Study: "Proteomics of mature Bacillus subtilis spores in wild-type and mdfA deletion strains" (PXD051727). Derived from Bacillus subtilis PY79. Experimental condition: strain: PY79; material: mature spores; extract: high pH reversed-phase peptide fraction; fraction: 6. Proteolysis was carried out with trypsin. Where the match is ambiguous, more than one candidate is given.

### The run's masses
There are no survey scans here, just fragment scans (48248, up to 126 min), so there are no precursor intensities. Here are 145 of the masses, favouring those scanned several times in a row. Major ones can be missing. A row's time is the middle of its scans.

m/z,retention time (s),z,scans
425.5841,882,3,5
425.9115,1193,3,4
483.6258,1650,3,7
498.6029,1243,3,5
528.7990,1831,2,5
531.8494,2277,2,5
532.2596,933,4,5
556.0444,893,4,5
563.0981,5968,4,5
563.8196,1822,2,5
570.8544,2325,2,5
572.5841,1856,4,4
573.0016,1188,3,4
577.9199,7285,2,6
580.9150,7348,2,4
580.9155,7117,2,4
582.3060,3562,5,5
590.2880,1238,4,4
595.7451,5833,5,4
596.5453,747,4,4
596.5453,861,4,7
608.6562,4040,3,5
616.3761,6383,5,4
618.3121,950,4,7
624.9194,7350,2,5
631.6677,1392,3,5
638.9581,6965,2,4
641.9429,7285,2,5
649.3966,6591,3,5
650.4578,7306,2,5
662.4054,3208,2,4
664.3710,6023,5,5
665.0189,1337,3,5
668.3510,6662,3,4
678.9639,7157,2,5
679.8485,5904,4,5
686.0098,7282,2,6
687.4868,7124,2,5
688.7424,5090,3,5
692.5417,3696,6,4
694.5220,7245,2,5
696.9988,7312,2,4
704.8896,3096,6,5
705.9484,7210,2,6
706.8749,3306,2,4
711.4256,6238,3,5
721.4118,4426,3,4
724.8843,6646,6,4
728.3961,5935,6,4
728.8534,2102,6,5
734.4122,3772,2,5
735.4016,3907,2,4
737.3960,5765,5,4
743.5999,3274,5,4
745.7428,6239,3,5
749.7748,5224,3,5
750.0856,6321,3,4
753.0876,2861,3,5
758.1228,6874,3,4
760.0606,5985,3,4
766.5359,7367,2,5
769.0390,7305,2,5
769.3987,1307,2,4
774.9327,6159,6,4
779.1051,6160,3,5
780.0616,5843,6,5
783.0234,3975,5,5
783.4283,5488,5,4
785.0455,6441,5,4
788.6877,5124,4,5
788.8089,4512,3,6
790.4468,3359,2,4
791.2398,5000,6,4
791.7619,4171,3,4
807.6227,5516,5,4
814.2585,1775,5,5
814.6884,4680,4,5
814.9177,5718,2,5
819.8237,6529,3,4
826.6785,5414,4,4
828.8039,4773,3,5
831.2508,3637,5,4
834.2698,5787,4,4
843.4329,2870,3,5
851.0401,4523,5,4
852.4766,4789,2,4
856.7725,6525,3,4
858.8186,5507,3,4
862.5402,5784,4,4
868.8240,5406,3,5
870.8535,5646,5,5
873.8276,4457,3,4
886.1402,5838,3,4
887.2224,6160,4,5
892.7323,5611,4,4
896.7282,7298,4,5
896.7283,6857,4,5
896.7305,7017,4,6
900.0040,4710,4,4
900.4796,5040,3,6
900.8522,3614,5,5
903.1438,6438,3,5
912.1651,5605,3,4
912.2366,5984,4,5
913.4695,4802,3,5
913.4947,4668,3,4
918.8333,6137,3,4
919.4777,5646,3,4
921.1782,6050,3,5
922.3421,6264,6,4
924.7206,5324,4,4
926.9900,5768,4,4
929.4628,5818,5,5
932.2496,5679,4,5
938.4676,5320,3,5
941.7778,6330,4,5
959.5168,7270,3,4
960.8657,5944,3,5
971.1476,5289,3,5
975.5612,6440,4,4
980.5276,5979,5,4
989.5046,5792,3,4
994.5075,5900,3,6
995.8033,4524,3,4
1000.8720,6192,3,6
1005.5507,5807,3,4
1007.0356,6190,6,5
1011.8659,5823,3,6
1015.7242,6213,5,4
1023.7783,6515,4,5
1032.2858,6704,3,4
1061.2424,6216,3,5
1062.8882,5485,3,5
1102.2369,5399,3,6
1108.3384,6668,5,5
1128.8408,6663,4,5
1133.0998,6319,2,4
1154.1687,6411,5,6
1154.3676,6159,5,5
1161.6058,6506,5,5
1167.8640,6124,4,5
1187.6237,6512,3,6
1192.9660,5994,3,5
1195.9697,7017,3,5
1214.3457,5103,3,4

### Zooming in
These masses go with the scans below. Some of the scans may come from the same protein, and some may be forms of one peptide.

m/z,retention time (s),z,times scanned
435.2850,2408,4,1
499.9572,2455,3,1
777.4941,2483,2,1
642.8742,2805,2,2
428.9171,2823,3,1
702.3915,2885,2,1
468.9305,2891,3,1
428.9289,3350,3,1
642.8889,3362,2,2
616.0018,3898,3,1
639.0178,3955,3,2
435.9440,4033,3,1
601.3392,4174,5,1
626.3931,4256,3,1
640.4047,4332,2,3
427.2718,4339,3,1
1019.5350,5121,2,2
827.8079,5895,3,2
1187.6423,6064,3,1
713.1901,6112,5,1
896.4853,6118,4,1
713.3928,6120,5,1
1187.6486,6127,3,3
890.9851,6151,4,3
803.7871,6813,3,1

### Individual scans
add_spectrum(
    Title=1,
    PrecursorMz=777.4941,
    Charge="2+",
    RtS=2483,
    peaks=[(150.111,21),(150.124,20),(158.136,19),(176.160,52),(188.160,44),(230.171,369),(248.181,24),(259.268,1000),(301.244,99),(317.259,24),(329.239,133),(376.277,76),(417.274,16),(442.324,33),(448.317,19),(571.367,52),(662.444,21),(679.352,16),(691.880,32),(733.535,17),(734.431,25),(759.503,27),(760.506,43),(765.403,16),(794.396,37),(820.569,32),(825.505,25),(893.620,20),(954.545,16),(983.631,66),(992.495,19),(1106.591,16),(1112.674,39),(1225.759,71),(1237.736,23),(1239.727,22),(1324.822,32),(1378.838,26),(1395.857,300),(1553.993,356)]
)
Top hit: (tmt)-VIEYSK(tmt)K(tmt)
Assignment confidence: near certain, 99%
Annotated peaks: 230.17 (tag ion), 1553.99 (parent+), 329.24 (b1+), 301.24 (a1+), 376.28 (y1+), 1225.76 (y6+), 983.63 (y4+), 571.37 (b3+), 1112.67 (y5+), 442.32 (b2+), 820.57 (y3+), 734.43 (b4+), 733.54 (y2+)

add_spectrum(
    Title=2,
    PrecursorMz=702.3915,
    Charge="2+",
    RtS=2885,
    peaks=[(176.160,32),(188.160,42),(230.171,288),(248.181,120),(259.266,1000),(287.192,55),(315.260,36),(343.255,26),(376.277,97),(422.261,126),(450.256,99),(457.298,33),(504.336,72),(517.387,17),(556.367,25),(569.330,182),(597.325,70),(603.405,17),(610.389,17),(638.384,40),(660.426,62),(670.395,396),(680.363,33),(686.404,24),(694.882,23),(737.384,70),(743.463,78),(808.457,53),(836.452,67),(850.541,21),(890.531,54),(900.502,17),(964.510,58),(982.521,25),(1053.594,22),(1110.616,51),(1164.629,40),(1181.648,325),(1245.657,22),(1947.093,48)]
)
Top hit: (tmt)-GYFM(ox)GVQK(tmt)
Assignment confidence: near certain, 99%
Annotated peaks: 670.40 (parent-CH4SO++), 230.17 (tag ion), 569.33 (a3+), 422.26 (a2+), 450.26 (b2+), 376.28 (y1+), 743.46 (y5-CH4SO+), 504.34 (y2+), 597.33 (b3+), 737.38 (b5-CH4SO+), 836.45 (b6-CH4SO+), 660.43 (y4+), 964.51 (b7-CH4SO+), 287.19 (b1+), 890.53 (y6-CH4SO+), 680.36 (b4-CH4SO+), 1053.59 (y7-CH4SO+), 603.41 (y3+)

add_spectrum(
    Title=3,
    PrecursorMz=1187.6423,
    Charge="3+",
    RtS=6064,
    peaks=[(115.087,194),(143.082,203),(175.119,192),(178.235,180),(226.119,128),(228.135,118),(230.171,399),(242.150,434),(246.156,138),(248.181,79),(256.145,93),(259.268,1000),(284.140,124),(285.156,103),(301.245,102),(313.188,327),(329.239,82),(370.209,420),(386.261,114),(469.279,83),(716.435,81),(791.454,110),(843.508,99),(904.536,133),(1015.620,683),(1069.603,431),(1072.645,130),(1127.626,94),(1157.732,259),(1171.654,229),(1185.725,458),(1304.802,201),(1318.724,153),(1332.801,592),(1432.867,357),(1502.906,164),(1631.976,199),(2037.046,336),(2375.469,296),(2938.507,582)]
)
Top hit: (tmt)-ALK(tmt)EDGIFVAQTDNPWFTPELITNVQR
Assignment confidence: very likely, 90%
Annotated peaks: 1015.62 (b5+), 1332.80 (b8+), 1185.73 (b7+), 1069.60 (y9+), 230.17 (tag ion), 1157.73 (a7+), 1304.80 (a8+), 175.12 (y1+), 1502.91 (b10+), 1072.65 (b6+), 843.51 (y7+), 716.44 (b9++)

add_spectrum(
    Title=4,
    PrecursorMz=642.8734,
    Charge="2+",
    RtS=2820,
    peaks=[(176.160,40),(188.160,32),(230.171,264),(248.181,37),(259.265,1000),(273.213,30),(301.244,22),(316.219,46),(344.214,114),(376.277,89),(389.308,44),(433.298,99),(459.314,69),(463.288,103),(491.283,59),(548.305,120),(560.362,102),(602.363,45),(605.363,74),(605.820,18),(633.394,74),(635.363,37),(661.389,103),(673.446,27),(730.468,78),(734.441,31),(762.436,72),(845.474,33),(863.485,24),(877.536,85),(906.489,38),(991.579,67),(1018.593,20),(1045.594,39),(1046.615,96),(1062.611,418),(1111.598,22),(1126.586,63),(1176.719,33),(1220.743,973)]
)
Top hit: (tmt)-NFGITM(ox)K(tmt)
Assignment confidence: very likely, 90%
Annotated peaks: 230.17 (tag ion), 548.31 (b3+), 344.21 (b1+), 661.39 (b4+), 463.29 (a2+), 560.36 (y3-CH4SO+), 376.28 (y1+), 877.54 (y6-CH4SO+), 730.47 (y5-CH4SO+), 633.39 (a4+), 762.44 (b5+), 459.31 (y2-CH4SO+), 491.28 (b2+), 316.22 (a1+), 845.47 (b6-CH4SO+), 734.44 (a5+), 673.45 (y4-CH4SO+)

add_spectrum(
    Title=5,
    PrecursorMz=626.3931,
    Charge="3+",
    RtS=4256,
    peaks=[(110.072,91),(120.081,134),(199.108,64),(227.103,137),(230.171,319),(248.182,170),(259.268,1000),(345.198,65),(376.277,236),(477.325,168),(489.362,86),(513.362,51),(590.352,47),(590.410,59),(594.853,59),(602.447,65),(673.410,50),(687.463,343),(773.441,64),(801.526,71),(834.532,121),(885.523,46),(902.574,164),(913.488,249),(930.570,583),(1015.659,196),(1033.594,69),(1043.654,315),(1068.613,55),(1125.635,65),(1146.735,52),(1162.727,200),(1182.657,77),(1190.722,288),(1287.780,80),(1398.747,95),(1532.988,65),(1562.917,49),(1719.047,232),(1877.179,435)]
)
Top hit: (tmt)-DVK(tmt)EIFPITK(tmt)
Assignment confidence: near certain, 99%
Annotated peaks: 930.57 (b4+), 1877.18 (parent+), 687.46 (y4+), 230.17 (tag ion), 1043.65 (b5+), 1190.72 (b6+), 376.28 (y1+), 1162.73 (a6+), 1015.66 (a5+), 477.33 (y2+), 902.57 (a4+), 120.08 (imm. F), 834.53 (y5+), 1287.78 (b7+), 801.53 (b3+), 345.20 (b1+), 1532.99 (y9+), 590.41 (y3+)

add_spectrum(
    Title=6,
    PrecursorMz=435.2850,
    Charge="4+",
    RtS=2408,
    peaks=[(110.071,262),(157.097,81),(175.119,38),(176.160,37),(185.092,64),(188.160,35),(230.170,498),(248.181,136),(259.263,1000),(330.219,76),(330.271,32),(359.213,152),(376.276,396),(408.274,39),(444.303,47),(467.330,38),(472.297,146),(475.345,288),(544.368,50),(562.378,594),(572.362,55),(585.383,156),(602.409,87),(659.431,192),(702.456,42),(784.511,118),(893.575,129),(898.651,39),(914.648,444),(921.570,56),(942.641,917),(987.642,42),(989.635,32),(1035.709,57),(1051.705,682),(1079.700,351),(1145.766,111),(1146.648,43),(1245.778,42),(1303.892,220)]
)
Top hit: (tmt)-EILK(tmt)HPSVK(tmt)
Assignment confidence: near certain, 99%
Annotated peaks: 942.64 (b4+), 1051.71 (a5+), 562.38 (y3+), 230.17 (tag ion), 914.65 (a4+), 376.28 (y1+), 1079.70 (b5+), 475.35 (y2+), 110.07 (imm. H), 659.43 (y4+), 585.38 (b3+), 359.21 (b1+), 472.30 (b2+), 157.10 (PS-CO internal), 330.22 (y4++), 185.09 (PS internal), 544.37 (y3-H2O+), 444.30 (a2+), 1245.78 (b7-H2O+)

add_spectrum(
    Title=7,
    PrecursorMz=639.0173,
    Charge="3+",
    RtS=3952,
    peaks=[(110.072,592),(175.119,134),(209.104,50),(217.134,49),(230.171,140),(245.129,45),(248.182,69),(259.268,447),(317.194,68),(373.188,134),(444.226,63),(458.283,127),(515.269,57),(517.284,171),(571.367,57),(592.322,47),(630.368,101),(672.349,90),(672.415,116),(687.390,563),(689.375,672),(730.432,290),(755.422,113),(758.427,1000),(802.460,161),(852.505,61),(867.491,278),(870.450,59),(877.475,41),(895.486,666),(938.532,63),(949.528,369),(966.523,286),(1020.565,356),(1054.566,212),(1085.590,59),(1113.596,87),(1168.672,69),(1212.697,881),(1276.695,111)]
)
Top hit: (tmt)-GTELGAHAFIPFQAAR
Assignment confidence: near certain, 99%
Annotated peaks: 758.43 (b6+), 689.38 (y6+), 895.49 (b7+), 110.07 (imm. H), 687.39 (b5+), 949.53 (y8+), 1020.57 (y9+), 730.43 (a6+), 966.52 (b8+), 867.49 (a7+), 517.28 (b3+), 802.46 (y7+), 230.17 (tag ion), 373.19 (PFQ internal), 175.12 (y1+), 630.37 (b4+), 672.35 (y6-NH3+), 1113.60 (b9+), 317.19 (y3+), 444.23 (PFQA internal), 938.53 (a8+), 1085.59 (a9+), 209.10 (AH internal), 217.13 (PF-CO internal), 592.32 (y5+), 245.13 (PF internal), 877.48 (b7-H2O+)

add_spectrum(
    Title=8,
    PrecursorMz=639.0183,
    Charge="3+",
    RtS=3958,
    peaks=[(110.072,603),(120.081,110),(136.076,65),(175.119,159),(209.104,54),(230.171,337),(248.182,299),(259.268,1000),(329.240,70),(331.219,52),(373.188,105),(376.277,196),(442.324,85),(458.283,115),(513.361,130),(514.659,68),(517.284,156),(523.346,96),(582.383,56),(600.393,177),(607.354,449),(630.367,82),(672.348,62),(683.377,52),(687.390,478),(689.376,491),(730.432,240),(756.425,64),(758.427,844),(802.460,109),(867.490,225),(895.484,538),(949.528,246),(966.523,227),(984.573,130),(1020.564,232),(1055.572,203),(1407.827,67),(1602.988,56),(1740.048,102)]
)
Same precursor as scan 7 and at about the same time. The peaks in common include that scan's b6+, b7+, b8+, y1+, y6+, y7+, y8+ and y9+.
Top hit: (tmt)-GTELGAHAFIPFQAAR
Assignment confidence: near certain, 98%
Annotated peaks: 758.43 (b6+), 110.07 (imm. H), 895.48 (b7+), 689.38 (y6+), 687.39 (b5+), 230.17 (tag ion), 949.53 (y8+), 730.43 (a6+), 1020.56 (y9+), 966.52 (b8+), 867.49 (a7+), 175.12 (y1+), 517.28 (b3+), 120.08 (imm. F), 802.46 (y7+), 373.19 (PFQ internal), 630.37 (b4+), 672.35 (y6-NH3+), 209.10 (AH internal)

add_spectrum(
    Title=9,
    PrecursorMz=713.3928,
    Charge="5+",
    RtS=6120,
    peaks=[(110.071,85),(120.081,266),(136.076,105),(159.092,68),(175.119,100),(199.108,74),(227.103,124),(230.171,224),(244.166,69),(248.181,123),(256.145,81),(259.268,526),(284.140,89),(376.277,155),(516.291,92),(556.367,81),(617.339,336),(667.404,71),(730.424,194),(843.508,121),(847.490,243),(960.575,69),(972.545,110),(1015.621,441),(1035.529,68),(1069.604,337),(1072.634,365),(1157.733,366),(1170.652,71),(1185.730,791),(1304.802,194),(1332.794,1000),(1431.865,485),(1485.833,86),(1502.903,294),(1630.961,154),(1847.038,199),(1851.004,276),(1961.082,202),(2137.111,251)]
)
Top hit: (tmt)-ALK(tmt)EDGIFVAQTDNPWFTPELITNVQR with an M+2 precursor
Assignment confidence: near certain, 98%
Annotated peaks: 1332.79 (b8+), 1185.73 (b7+), 1431.87 (b9+), 1015.62 (b5+), 1157.73 (a7+), 1072.63 (b6+), 1069.60 (y9+), 617.34 (y5+), 1502.90 (b10+), 120.08 (imm. F), 230.17 (tag ion), 1961.08 (b14+), 1847.04 (b13+), 1304.80 (a8+), 730.42 (y6+), 1630.96 (b11+), 227.10 (PE internal), 843.51 (y7+), 972.55 (y8+), 175.12 (y1+), 516.29 (y4+), 284.14 (PW internal), 256.15 (PW-CO internal), 199.11 (TP internal), 1170.65 (y10+), 159.09 (imm. W)

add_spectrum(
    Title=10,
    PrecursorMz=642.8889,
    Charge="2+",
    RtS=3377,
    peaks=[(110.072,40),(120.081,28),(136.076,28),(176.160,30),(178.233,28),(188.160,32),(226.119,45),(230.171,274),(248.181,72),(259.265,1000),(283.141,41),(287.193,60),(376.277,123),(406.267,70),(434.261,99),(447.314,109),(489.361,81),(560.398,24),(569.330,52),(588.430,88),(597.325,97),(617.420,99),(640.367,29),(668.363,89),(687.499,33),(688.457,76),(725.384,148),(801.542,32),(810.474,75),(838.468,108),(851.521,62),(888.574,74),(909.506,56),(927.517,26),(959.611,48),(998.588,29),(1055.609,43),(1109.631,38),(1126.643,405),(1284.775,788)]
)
Top hit: (tmt)-GFYAGIAK(tmt)
Assignment confidence: near certain, 99%
Annotated peaks: 1284.78 (parent+), 230.17 (tag ion), 725.38 (b5+), 376.28 (y1+), 447.31 (y2+), 838.47 (b6+), 617.42 (y4+), 434.26 (b2+), 597.33 (b3+), 668.36 (b4+), 688.46 (y5+), 810.47 (a6+), 406.27 (a2+), 851.52 (y6+), 287.19 (b1+), 909.51 (b7+), 569.33 (a3+), 998.59 (y7+), 640.37 (a4+), 120.08 (imm. F), 136.08 (imm. Y), 560.40 (y3+)

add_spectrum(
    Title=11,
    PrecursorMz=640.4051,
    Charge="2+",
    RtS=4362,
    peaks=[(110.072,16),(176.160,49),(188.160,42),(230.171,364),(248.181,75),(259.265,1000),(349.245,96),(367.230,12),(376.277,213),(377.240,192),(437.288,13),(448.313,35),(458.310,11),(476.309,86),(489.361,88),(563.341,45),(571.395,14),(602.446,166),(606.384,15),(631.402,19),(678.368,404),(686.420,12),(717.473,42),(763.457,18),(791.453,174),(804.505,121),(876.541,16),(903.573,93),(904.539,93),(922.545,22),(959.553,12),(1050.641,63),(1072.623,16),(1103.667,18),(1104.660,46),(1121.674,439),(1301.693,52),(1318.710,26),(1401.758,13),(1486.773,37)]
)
Top hit: (tmt)-FVSDLIK(tmt)
Assignment confidence: near certain, 99%
Annotated peaks: 678.37 (b4+), 230.17 (tag ion), 376.28 (y1+), 377.24 (b1+), 791.45 (b5+), 602.45 (y3+), 804.51 (y5+), 349.25 (a1+), 904.54 (b6+), 903.57 (y6+), 489.36 (y2+), 476.31 (b2+), 563.34 (b3+), 717.47 (y4+), 448.31 (a2+), 631.40 (parent-H2O++), 763.46 (a5+), 876.54 (a6+)

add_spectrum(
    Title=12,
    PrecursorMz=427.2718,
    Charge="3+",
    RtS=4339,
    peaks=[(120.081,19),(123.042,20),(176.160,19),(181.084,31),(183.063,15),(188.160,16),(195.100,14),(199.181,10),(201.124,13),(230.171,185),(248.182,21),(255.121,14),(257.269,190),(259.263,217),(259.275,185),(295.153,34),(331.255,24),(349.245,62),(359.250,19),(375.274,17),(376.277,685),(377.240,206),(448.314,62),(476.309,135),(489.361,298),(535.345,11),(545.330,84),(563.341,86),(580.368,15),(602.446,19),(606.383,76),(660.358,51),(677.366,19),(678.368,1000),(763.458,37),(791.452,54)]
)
The same neutral mass as scan 11, in a different charge state and at about the same time. Recurring here: that scan's b1+, b2+, b3+, b4+, b5+, y1+, y2+ and y3+.
Top hit: (tmt)-FVSDLIK(tmt)
Assignment confidence: near certain, 99%
Annotated peaks: 678.37 (b4+), 376.28 (y1+), 489.36 (y2+), 377.24 (b1+), 230.17 (tag ion), 476.31 (b2+), 563.34 (b3+), 545.33 (b3-H2O+), 448.31 (a2+), 349.25 (a1+), 791.45 (b5+), 660.36 (b4-H2O+), 763.46 (a5+), 120.08 (imm. F), 602.45 (y3+), 359.25 (y1-NH3+), 535.35 (a3+)

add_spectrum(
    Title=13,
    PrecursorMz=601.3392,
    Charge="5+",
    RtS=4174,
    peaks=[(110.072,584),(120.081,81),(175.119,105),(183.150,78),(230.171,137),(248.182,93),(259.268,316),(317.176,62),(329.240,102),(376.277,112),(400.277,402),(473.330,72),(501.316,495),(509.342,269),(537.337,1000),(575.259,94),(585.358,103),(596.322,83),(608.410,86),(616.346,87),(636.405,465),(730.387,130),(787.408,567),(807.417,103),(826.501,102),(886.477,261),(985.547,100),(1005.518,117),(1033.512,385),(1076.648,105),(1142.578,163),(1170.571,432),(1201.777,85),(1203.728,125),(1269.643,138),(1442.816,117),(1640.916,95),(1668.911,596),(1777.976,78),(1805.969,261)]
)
Top hit: (tmt)-VAHVPLFTHPNPEHVLVVGGGDGGVIR
Assignment confidence: near certain, 99%
Annotated peaks: 537.34 (b3+), 1668.91 (b13+), 110.07 (imm. H), 787.41 (y9+), 501.32 (y5+), 636.41 (b4+), 400.28 (b2+), 509.34 (a3+), 886.48 (y10+), 1805.97 (b14+), 230.17 (tag ion), 730.39 (y8+), 1442.82 (b11+), 1076.65 (b8-H2O+), 175.12 (y1+), 329.24 (b1+), 985.55 (y11+), 1640.92 (a13+), 575.26 (PNPEH internal), 616.35 (y6+), 608.41 (a4+), 596.32 (PLFTH internal), 120.08 (imm. F), 1777.98 (a14+)

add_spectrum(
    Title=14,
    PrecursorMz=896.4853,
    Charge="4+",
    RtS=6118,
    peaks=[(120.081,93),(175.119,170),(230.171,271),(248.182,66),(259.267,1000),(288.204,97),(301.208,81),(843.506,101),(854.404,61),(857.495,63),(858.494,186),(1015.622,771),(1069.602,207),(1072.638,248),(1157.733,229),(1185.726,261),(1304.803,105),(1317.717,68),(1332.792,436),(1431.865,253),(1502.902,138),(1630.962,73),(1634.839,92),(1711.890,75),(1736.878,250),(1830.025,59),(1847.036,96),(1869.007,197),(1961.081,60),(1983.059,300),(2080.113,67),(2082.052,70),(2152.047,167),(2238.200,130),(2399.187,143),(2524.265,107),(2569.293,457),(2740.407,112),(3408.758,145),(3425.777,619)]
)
Against scan 3, the neutral mass is about 22.01 Da heavier. Recurring here: scan 3's b5+, b6+, b7+, b8+, b10+, y1+, y7+ and y9+.
Top hit: (tmt)-ALK(tmt)EDGIFVAQTDNPWFTPELITNVQR with a sodium ion in place of a proton (+21.982 Da) (unlocalised)
Assignment confidence: very likely, 90%
Annotated peaks: 1015.62 (b5+), 1332.79 (b8+), 1983.06 (b14+), 230.17 (tag ion), 1185.73 (b7+), 1431.87 (b9+), 1072.64 (b6+), 1157.73 (a7+), 1069.60 (y9+), 1869.01 (b13+), 175.12 (y1+), 2152.05 (y18+), 1502.90 (b10+), 2740.41 (b20+), 1304.80 (a8+), 843.51 (y7+), 120.08 (imm. F), 301.21 (b1+), 1630.96 (b11+), 1317.72 (y11+), 2080.11 (b15+), 857.50 (b12-H2O++)

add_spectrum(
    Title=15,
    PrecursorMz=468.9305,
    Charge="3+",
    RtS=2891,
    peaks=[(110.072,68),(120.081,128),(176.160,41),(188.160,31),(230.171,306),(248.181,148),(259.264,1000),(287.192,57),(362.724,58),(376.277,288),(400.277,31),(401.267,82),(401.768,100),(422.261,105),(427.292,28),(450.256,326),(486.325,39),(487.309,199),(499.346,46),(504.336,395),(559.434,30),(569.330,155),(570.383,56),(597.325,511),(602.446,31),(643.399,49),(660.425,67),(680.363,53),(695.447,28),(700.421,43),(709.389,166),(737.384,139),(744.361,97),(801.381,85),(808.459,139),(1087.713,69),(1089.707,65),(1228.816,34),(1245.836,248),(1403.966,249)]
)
Top hit: (tmt)-GYFM(ox)GVQK(tmt) with an M+1 precursor
Assignment confidence: near certain, 99%
Annotated peaks: 597.33 (b3+), 504.34 (y2+), 450.26 (b2+), 230.17 (tag ion), 376.28 (y1+), 487.31 (y2-NH3+), 569.33 (a3+), 737.38 (b5-CH4SO+), 120.08 (imm. F), 422.26 (a2+), 744.36 (b4+), 801.38 (b5+), 660.43 (y4+), 287.19 (b1+), 680.36 (b4-CH4SO+), 643.40 (y4-NH3+), 486.33 (y2-H2O+)

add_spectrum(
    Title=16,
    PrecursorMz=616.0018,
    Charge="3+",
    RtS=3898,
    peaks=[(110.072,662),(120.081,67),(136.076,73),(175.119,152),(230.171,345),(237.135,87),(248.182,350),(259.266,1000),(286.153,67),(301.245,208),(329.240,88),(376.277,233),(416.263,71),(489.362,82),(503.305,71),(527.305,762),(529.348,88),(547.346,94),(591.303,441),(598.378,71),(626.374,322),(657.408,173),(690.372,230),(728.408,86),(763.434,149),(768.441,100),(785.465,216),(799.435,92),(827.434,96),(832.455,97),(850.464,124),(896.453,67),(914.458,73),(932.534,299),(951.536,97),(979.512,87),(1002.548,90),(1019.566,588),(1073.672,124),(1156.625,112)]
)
Top hit: (tmt)-VM(ox)DVHSFQQLLQR
Assignment confidence: near certain, 99%
Annotated peaks: 527.31 (b3-CH4SO+), 110.07 (imm. H), 1019.57 (y8+), 591.30 (b3+), 230.17 (tag ion), 626.37 (b4-CH4SO+), 932.53 (y7+), 690.37 (b4+), 785.47 (y6+), 301.25 (a1+), 657.41 (y5+), 175.12 (y1+), 763.43 (b5-CH4SO+), 850.46 (b6-CH4SO+), 1156.63 (y9+), 768.44 (y6-NH3+), 827.43 (b5+), 799.44 (a5+), 1002.55 (y8-NH3+), 329.24 (b1+), 529.35 (y4+), 237.14 (VH internal), 914.46 (b6+), 416.26 (y3+), 120.08 (imm. F), 286.15 (y2-NH3+), 896.45 (b6-H2O+)

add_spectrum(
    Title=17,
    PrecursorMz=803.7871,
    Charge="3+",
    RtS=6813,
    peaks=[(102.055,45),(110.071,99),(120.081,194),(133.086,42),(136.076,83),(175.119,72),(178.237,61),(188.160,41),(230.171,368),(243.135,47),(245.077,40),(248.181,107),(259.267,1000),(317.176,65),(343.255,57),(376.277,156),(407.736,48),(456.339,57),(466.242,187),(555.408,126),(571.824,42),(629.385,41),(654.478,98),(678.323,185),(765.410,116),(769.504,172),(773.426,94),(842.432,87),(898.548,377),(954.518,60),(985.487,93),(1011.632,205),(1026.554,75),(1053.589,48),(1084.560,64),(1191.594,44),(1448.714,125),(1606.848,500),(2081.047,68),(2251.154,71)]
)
Top hit: (tmt)-LLVVDELLEAVGLHPDFGSR with an M+1 precursor
Assignment confidence: near certain, 99%
Annotated peaks: 898.55 (b6+), 230.17 (tag ion), 1011.63 (b7+), 120.08 (imm. F), 466.24 (y4+), 678.32 (y6+), 769.50 (b5+), 555.41 (b3+), 110.07 (imm. H), 654.48 (b4+), 985.49 (y9+), 175.12 (y1+), 1084.56 (y10+), 343.26 (b1+), 456.34 (b2+), 102.06 (imm. E)

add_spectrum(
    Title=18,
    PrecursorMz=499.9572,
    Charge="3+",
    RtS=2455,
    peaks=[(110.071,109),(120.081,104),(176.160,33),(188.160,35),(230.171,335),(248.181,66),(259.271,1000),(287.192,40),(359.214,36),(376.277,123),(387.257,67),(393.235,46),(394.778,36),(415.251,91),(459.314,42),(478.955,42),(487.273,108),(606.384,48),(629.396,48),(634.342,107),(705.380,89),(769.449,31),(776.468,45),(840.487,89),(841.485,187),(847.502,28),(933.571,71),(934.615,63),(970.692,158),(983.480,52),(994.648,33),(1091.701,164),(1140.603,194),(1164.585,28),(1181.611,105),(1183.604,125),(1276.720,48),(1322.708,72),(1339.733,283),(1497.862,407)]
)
Top hit: (tmt)-EQFAFNRK(tmt)
Assignment confidence: very likely, 90%
Annotated peaks: 1497.86 (parent+), 230.17 (tag ion), 376.28 (y1+), 487.27 (b2+), 634.34 (b3+), 120.08 (imm. F), 705.38 (b4+), 629.40 (y3-NH3+), 776.47 (y4-NH3+), 359.21 (b1+), 847.50 (y5-NH3+)

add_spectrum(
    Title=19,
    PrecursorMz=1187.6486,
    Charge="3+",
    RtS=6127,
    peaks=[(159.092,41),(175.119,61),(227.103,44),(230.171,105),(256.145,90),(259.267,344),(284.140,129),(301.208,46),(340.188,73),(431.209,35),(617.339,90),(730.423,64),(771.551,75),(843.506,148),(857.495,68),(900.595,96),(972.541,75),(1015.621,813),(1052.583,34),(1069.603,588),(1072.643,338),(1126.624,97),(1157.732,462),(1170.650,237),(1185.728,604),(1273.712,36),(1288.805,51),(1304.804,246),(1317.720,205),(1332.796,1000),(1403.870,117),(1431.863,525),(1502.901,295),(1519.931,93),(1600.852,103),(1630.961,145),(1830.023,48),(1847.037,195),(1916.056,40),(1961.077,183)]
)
Same precursor as scan 3. Recurring here: that scan's b5+, b6+, b7+, b8+, b10+, y1+, y7+ and y9+.
Top hit: (tmt)-ALK(tmt)EDGIFVAQTDNPWFTPELITNVQR
Assignment confidence: near certain, 99%
Annotated peaks: 1332.80 (b8+), 1015.62 (b5+), 1185.73 (b7+), 1069.60 (y9+), 1431.86 (b9+), 1157.73 (a7+), 1072.64 (b6+), 1502.90 (b10+), 1304.80 (a8+), 1170.65 (y10+), 1317.72 (y11+), 1847.04 (b13+), 1961.08 (b14+), 843.51 (y7+), 1630.96 (b11+), 284.14 (PW internal), 1403.87 (a9+), 230.17 (tag ion), 1600.85 (y13+), 900.60 (b4+), 617.34 (y5+), 256.15 (PW-CO internal), 771.55 (b3+), 972.54 (y8+), 340.19 (PEL internal), 857.50 (b12-H2O++), 730.42 (y6+), 175.12 (y1+), 1830.02 (b13-NH3+), 301.21 (b1+), 227.10 (PE internal), 159.09 (imm. W), 431.21 (PWF internal), 1052.58 (y9-NH3+)

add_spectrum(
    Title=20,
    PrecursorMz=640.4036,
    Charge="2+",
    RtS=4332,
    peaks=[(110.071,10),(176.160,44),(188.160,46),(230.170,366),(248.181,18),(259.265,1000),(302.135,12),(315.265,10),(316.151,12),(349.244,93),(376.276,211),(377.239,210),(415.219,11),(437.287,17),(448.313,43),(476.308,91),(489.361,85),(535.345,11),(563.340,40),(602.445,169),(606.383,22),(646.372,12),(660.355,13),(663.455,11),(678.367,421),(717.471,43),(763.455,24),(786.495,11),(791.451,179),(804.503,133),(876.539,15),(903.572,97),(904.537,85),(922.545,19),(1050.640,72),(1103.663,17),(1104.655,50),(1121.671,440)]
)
The same neutral mass as scan 12, in a different charge state and at about the same time. The peaks in common include that scan's b1+, b2+, b3+, b4+, b5+, y1+, y2+ and y3+.
Top hit: (tmt)-FVSDLIK(tmt)
Assignment confidence: near certain, 99%
Annotated peaks: 678.37 (b4+), 230.17 (tag ion), 376.28 (y1+), 377.24 (b1+), 791.45 (b5+), 602.45 (y3+), 804.50 (y5+), 903.57 (y6+), 349.24 (a1+), 476.31 (b2+), 489.36 (y2+), 904.54 (b6+), 448.31 (a2+), 717.47 (y4+), 563.34 (b3+), 763.46 (a5+), 876.54 (a6+), 660.36 (b4-H2O+), 302.14 (VSD internal), 316.15 (SDL internal), 415.22 (VSDL internal), 786.50 (y5-H2O+), 535.35 (a3+)

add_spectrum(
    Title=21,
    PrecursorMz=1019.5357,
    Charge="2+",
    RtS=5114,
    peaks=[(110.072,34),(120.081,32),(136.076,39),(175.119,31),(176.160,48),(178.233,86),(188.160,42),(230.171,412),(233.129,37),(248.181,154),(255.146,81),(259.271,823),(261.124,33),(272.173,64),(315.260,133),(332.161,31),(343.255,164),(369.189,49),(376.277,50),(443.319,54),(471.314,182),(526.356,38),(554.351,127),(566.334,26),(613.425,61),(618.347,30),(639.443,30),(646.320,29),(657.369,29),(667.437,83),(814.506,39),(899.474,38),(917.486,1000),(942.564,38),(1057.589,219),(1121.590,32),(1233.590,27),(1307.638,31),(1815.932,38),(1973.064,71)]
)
Top hit: (tmt)-LQM(ox)IFQDPYASLNPR
Assignment confidence: near certain, 99%
Annotated peaks: 917.49 (y8+), 230.17 (tag ion), 1057.59 (b7-CH4SO+), 471.31 (b2+), 343.26 (b1+), 315.26 (a1+), 554.35 (b3-CH4SO+), 667.44 (b4-CH4SO+), 255.15 (y2-NH3+), 272.17 (y2+), 443.32 (a2+), 369.19 (y3-NH3+), 814.51 (b5-CH4SO+), 136.08 (imm. Y), 899.47 (y8-H2O+), 942.56 (b6-CH4SO+), 233.13 (PY-CO internal), 261.12 (PY internal), 120.08 (imm. F), 1121.59 (b7+), 1307.64 (y11+), 332.16 (PYA internal), 175.12 (y1+), 618.35 (b3+), 657.37 (y6+), 646.32 (PYASLN internal)

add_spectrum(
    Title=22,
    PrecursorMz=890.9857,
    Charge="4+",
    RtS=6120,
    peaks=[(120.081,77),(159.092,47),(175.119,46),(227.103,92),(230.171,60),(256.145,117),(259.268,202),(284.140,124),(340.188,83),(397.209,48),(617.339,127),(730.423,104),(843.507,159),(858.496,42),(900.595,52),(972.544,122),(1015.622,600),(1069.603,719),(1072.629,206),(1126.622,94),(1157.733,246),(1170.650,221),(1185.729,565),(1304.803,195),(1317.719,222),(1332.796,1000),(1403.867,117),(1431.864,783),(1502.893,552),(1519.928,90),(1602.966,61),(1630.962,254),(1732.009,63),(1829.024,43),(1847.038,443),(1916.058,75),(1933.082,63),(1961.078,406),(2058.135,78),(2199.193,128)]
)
The same neutral mass as scan 3, at another charge. Recurring here: scan 3's b5+, b7+, b8+, b10+, y1+, y7+ and y9+.
Top hit: (tmt)-ALK(tmt)EDGIFVAQTDNPWFTPELITNVQR
Assignment confidence: near certain, 99%
Annotated peaks: 1332.80 (b8+), 1431.86 (b9+), 1069.60 (y9+), 1015.62 (b5+), 1185.73 (b7+), 1502.89 (b10+), 1847.04 (b13+), 1961.08 (b14+), 1630.96 (b11+), 1157.73 (a7+), 1317.72 (y11+), 1170.65 (y10+), 1304.80 (a8+), 843.51 (y7+), 617.34 (y5+), 284.14 (PW internal), 972.54 (y8+), 256.15 (PW-CO internal), 1403.87 (a9+), 730.42 (y6+), 227.10 (PE internal), 340.19 (PEL internal), 2058.14 (b15+), 120.08 (imm. F), 1933.08 (a14+), 1732.01 (b12+), 1602.97 (a11+), 230.17 (tag ion), 900.60 (b4+), 159.09 (imm. W), 175.12 (y1+), 1829.02 (b13-H2O+)

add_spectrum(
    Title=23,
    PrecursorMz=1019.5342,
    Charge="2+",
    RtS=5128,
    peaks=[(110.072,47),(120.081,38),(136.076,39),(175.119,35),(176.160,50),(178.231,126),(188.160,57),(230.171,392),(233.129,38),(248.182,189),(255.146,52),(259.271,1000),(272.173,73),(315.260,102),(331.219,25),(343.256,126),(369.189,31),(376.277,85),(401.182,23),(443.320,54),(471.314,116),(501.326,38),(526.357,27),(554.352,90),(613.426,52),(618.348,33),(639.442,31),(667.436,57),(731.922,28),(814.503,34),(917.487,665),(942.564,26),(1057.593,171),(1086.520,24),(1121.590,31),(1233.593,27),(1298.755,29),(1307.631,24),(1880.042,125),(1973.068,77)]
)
Same precursor as scan 21 and at about the same time. The peaks in common include scan 21's b1+, b2+, b3+, b7+, y1+, y2+, y8+ and y11+.
Top hit: (tmt)-LQM(ox)IFQDPYASLNPR
Assignment confidence: near certain, 99%
Annotated peaks: 917.49 (y8+), 230.17 (tag ion), 1057.59 (b7-CH4SO+), 343.26 (b1+), 471.31 (b2+), 315.26 (a1+), 554.35 (b3-CH4SO+), 272.17 (y2+), 667.44 (b4-CH4SO+), 443.32 (a2+), 255.15 (y2-NH3+), 136.08 (imm. Y), 120.08 (imm. F), 175.12 (y1+), 814.50 (b5-CH4SO+), 618.35 (b3+), 369.19 (y3-NH3+), 1121.59 (b7+), 942.56 (b6-CH4SO+), 1307.63 (y11+)

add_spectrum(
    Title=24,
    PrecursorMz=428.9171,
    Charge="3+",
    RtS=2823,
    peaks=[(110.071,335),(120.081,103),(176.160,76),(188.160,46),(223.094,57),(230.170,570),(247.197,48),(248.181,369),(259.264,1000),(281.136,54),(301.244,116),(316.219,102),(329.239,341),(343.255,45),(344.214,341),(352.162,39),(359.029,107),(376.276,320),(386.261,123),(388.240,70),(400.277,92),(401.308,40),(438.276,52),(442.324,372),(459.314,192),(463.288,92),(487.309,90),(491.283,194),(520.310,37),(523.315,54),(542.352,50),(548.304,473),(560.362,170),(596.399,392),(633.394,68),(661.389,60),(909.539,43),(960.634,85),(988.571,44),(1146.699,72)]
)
Same neutral mass as scan 4, at another charge and at about the same time. The peaks in common include scan 4's b1+, b2+, b3+, b4+ and y1+.
Top hit: (tmt)-NFGITM(ox)K(tmt)
Assignment confidence: near certain, 99%
Annotated peaks: 230.17 (tag ion), 548.30 (b3+), 344.21 (b1+), 376.28 (y1+), 491.28 (b2+), 459.31 (y2-CH4SO+), 560.36 (y3-CH4SO+), 120.08 (imm. F), 316.22 (a1+), 463.29 (a2+), 633.39 (a4+), 661.39 (b4+), 523.32 (y2+), 520.31 (a3+)

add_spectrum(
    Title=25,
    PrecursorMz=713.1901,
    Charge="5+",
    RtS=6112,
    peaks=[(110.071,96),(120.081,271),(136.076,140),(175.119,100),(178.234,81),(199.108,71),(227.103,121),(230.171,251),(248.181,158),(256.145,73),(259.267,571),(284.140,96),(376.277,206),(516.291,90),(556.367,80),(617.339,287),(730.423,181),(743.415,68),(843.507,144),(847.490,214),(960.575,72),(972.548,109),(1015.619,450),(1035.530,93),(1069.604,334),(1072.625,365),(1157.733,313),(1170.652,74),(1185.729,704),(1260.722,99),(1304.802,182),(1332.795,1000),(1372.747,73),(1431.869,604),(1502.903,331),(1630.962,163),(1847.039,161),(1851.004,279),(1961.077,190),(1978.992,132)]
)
Top hit: (tmt)-ALK(tmt)EDGIFVAQTDNPWFTPELITNVQR with an M+1 precursor
Assignment confidence: near certain, 98%
Annotated peaks: 1332.80 (b8+), 1185.73 (b7+), 1431.87 (b9+), 1015.62 (b5+), 1069.60 (y9+), 1502.90 (b10+), 1157.73 (a7+), 617.34 (y5+), 120.08 (imm. F), 230.17 (tag ion), 1961.08 (b14+), 1304.80 (a8+), 730.42 (y6+), 1630.96 (b11+), 1847.04 (b13+), 843.51 (y7+), 227.10 (PE internal), 972.55 (y8+), 175.12 (y1+), 284.14 (PW internal), 516.29 (y4+), 1170.65 (y10+), 256.15 (PW-CO internal), 199.11 (TP internal)

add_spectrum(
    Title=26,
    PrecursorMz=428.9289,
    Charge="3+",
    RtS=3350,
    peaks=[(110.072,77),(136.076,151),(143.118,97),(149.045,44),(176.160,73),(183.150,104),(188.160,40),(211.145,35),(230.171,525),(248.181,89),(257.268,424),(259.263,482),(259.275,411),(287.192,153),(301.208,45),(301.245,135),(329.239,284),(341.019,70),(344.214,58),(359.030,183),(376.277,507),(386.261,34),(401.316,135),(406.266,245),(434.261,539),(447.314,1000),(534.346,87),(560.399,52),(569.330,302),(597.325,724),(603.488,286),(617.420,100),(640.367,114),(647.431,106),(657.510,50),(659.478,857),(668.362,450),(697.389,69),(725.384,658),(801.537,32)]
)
The same neutral mass as scan 10, in a different charge state and at about the same time. The peaks in common include scan 10's b2+, b3+, b4+, b5+, y1+, y2+, y3+ and y4+.
Top hit: (tmt)-GFYAGIAK(tmt)
Assignment confidence: near certain, 99%
Annotated peaks: 447.31 (y2+), 597.33 (b3+), 725.38 (b5+), 434.26 (b2+), 230.17 (tag ion), 376.28 (y1+), 668.36 (b4+), 569.33 (a3+), 406.27 (a2+), 287.19 (b1+), 136.08 (imm. Y), 640.37 (a4+), 617.42 (y4+), 697.39 (a5+), 560.40 (y3+)

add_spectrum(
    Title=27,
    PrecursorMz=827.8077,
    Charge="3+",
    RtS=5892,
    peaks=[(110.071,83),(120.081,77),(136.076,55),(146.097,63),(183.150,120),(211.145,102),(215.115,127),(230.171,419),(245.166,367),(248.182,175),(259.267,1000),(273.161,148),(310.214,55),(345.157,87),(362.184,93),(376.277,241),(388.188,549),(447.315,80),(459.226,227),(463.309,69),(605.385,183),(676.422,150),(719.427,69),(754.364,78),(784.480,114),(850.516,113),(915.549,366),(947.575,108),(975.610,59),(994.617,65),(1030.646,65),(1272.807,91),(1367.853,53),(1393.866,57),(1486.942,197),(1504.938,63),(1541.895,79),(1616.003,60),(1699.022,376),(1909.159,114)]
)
Top hit: unidentified

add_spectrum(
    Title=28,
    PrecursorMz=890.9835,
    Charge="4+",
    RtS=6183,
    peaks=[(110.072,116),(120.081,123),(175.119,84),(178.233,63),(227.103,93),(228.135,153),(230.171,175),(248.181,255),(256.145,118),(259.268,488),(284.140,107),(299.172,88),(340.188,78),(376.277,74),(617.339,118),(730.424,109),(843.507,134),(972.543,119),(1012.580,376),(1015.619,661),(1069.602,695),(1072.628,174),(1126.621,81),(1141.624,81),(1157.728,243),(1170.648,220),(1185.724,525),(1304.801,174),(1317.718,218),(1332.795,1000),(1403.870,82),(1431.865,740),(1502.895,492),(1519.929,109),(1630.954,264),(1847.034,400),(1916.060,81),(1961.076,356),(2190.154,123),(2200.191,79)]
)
Same neutral mass as scan 3, in a different charge state, but 2 min later. Shared peaks include scan 3's b5+, b7+, b8+, b10+, y1+, y7+ and y9+.
Top hit: (tmt)-ALK(tmt)EDGIFVAQTDNPWFTPELITNVQR
Assignment confidence: near certain, 99%
Annotated peaks: 1332.80 (b8+), 1431.87 (b9+), 1069.60 (y9+), 1015.62 (b5+), 1185.72 (b7+), 1502.90 (b10+), 1847.03 (b13+), 1961.08 (b14+), 1630.95 (b11+), 1157.73 (a7+), 1170.65 (y10+), 1317.72 (y11+), 230.17 (tag ion), 1304.80 (a8+), 228.14 (VQ internal), 843.51 (y7+), 120.08 (imm. F), 972.54 (y8+), 256.15 (PW-CO internal), 617.34 (y5+), 730.42 (y6+), 284.14 (PW internal), 227.10 (PE internal), 299.17 (VAQ internal), 175.12 (y1+), 1403.87 (a9+), 340.19 (PEL internal)

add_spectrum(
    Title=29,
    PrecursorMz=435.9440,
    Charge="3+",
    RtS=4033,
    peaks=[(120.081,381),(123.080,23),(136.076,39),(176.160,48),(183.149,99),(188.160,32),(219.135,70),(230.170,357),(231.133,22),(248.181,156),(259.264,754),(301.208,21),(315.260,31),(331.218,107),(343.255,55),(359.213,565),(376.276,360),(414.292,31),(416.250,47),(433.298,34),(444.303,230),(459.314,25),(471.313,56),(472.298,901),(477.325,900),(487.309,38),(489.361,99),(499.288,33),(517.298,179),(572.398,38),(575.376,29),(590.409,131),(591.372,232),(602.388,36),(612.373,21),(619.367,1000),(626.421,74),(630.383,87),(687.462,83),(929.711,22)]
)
Against scan 5, this peptide measures about 571.35 Da lighter. Recurring here: that scan's y1+, y2+, y3+ and y4+. Shifted by that mass: that scan's b4+ to 359.21 (b1+ here), b5+ to 472.30 (b2+ here), b6+ to 619.37 (b3+ here).
Top hit: (tmt)-EIFPITK(tmt)
Assignment confidence: near certain, 99%
Annotated peaks: 619.37 (b3+), 472.30 (b2+), 477.33 (y2+), 359.21 (b1+), 120.08 (imm. F), 376.28 (y1+), 230.17 (tag ion), 591.37 (a3+), 444.30 (a2+), 590.41 (y3+), 331.22 (a1+), 687.46 (y4+), 572.40 (y3-H2O+), 459.31 (y2-H2O+)

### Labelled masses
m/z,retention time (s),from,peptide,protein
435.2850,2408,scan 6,(tmt)-EILK(tmt)HPSVK(tmt),speE
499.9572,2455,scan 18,(tmt)-EQFAFNRK(tmt),ykfD
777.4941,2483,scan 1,(tmt)-VIEYSK(tmt)K(tmt),speE
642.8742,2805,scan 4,(tmt)-NFGITM(ox)K(tmt),speE
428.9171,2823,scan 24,(tmt)-NFGITM(ox)K(tmt),speE
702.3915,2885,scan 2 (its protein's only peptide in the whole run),(tmt)-GYFM(ox)GVQK(tmt),ykvU (rests on one peptide)
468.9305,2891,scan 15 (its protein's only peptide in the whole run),(tmt)-GYFM(ox)GVQK(tmt) with an M+1 precursor,ykvU (rests on one peptide)
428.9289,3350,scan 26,(tmt)-GFYAGIAK(tmt),speE
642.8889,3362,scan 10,(tmt)-GFYAGIAK(tmt),speE
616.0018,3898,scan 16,(tmt)-VM(ox)DVHSFQQLLQR,rsmE
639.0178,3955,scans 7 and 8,(tmt)-GTELGAHAFIPFQAAR,rsmE
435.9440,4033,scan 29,(tmt)-EIFPITK(tmt),speE
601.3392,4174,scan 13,(tmt)-VAHVPLFTHPNPEHVLVVGGGDGGVIR,speE
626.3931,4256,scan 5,(tmt)-DVK(tmt)EIFPITK(tmt),speE
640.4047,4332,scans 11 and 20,(tmt)-FVSDLIK(tmt),speE
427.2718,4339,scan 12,(tmt)-FVSDLIK(tmt),speE
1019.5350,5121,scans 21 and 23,(tmt)-LQM(ox)IFQDPYASLNPR,ykfD
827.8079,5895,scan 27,unknown,-
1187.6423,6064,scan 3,(tmt)-ALK(tmt)EDGIFVAQTDNPWFTPELITNVQR,speE
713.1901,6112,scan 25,(tmt)-ALK(tmt)EDGIFVAQTDNPWFTPELITNVQR with an M+1 precursor,speE
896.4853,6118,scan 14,"(tmt)-ALK(tmt)EDGIFVAQTDNPWFTPELITNVQR plus a sodium ion in place of a proton (+21.982 Da), site not determined",speE
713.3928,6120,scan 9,(tmt)-ALK(tmt)EDGIFVAQTDNPWFTPELITNVQR with an M+2 precursor,speE
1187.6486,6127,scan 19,(tmt)-ALK(tmt)EDGIFVAQTDNPWFTPELITNVQR,speE
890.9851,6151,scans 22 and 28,(tmt)-ALK(tmt)EDGIFVAQTDNPWFTPELITNVQR,speE
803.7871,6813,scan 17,(tmt)-LLVVDELLEAVGLHPDFGSR with an M+1 precursor,ykfD

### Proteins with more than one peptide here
- Scans 1, 3, 4, 5, 6, 9, 10, 11, 12, 13, 14, 19, 20, 22, 24, 25, 26, 28 and 29: 9 peptides of Polyamine aminopropyltransferase (speE, P70998). These scans cover residues 13-19, 66-101, 112-118, 171-215 and 270-276 of its 276 residues.
- Scans 7, 8 and 16: 2 peptides of Ribosomal RNA small subunit methyltransferase E (rsmE, P54461). These scans cover residues 100-115 and 151-163 of its 256 residues.
- Scans 17, 18, 21 and 23: 3 peptides of Putative oligopeptide transport ATP-binding protein YkfD (ykfD, C0SP98). These scans cover residues 82-104 and 128-147 of its 329 residues.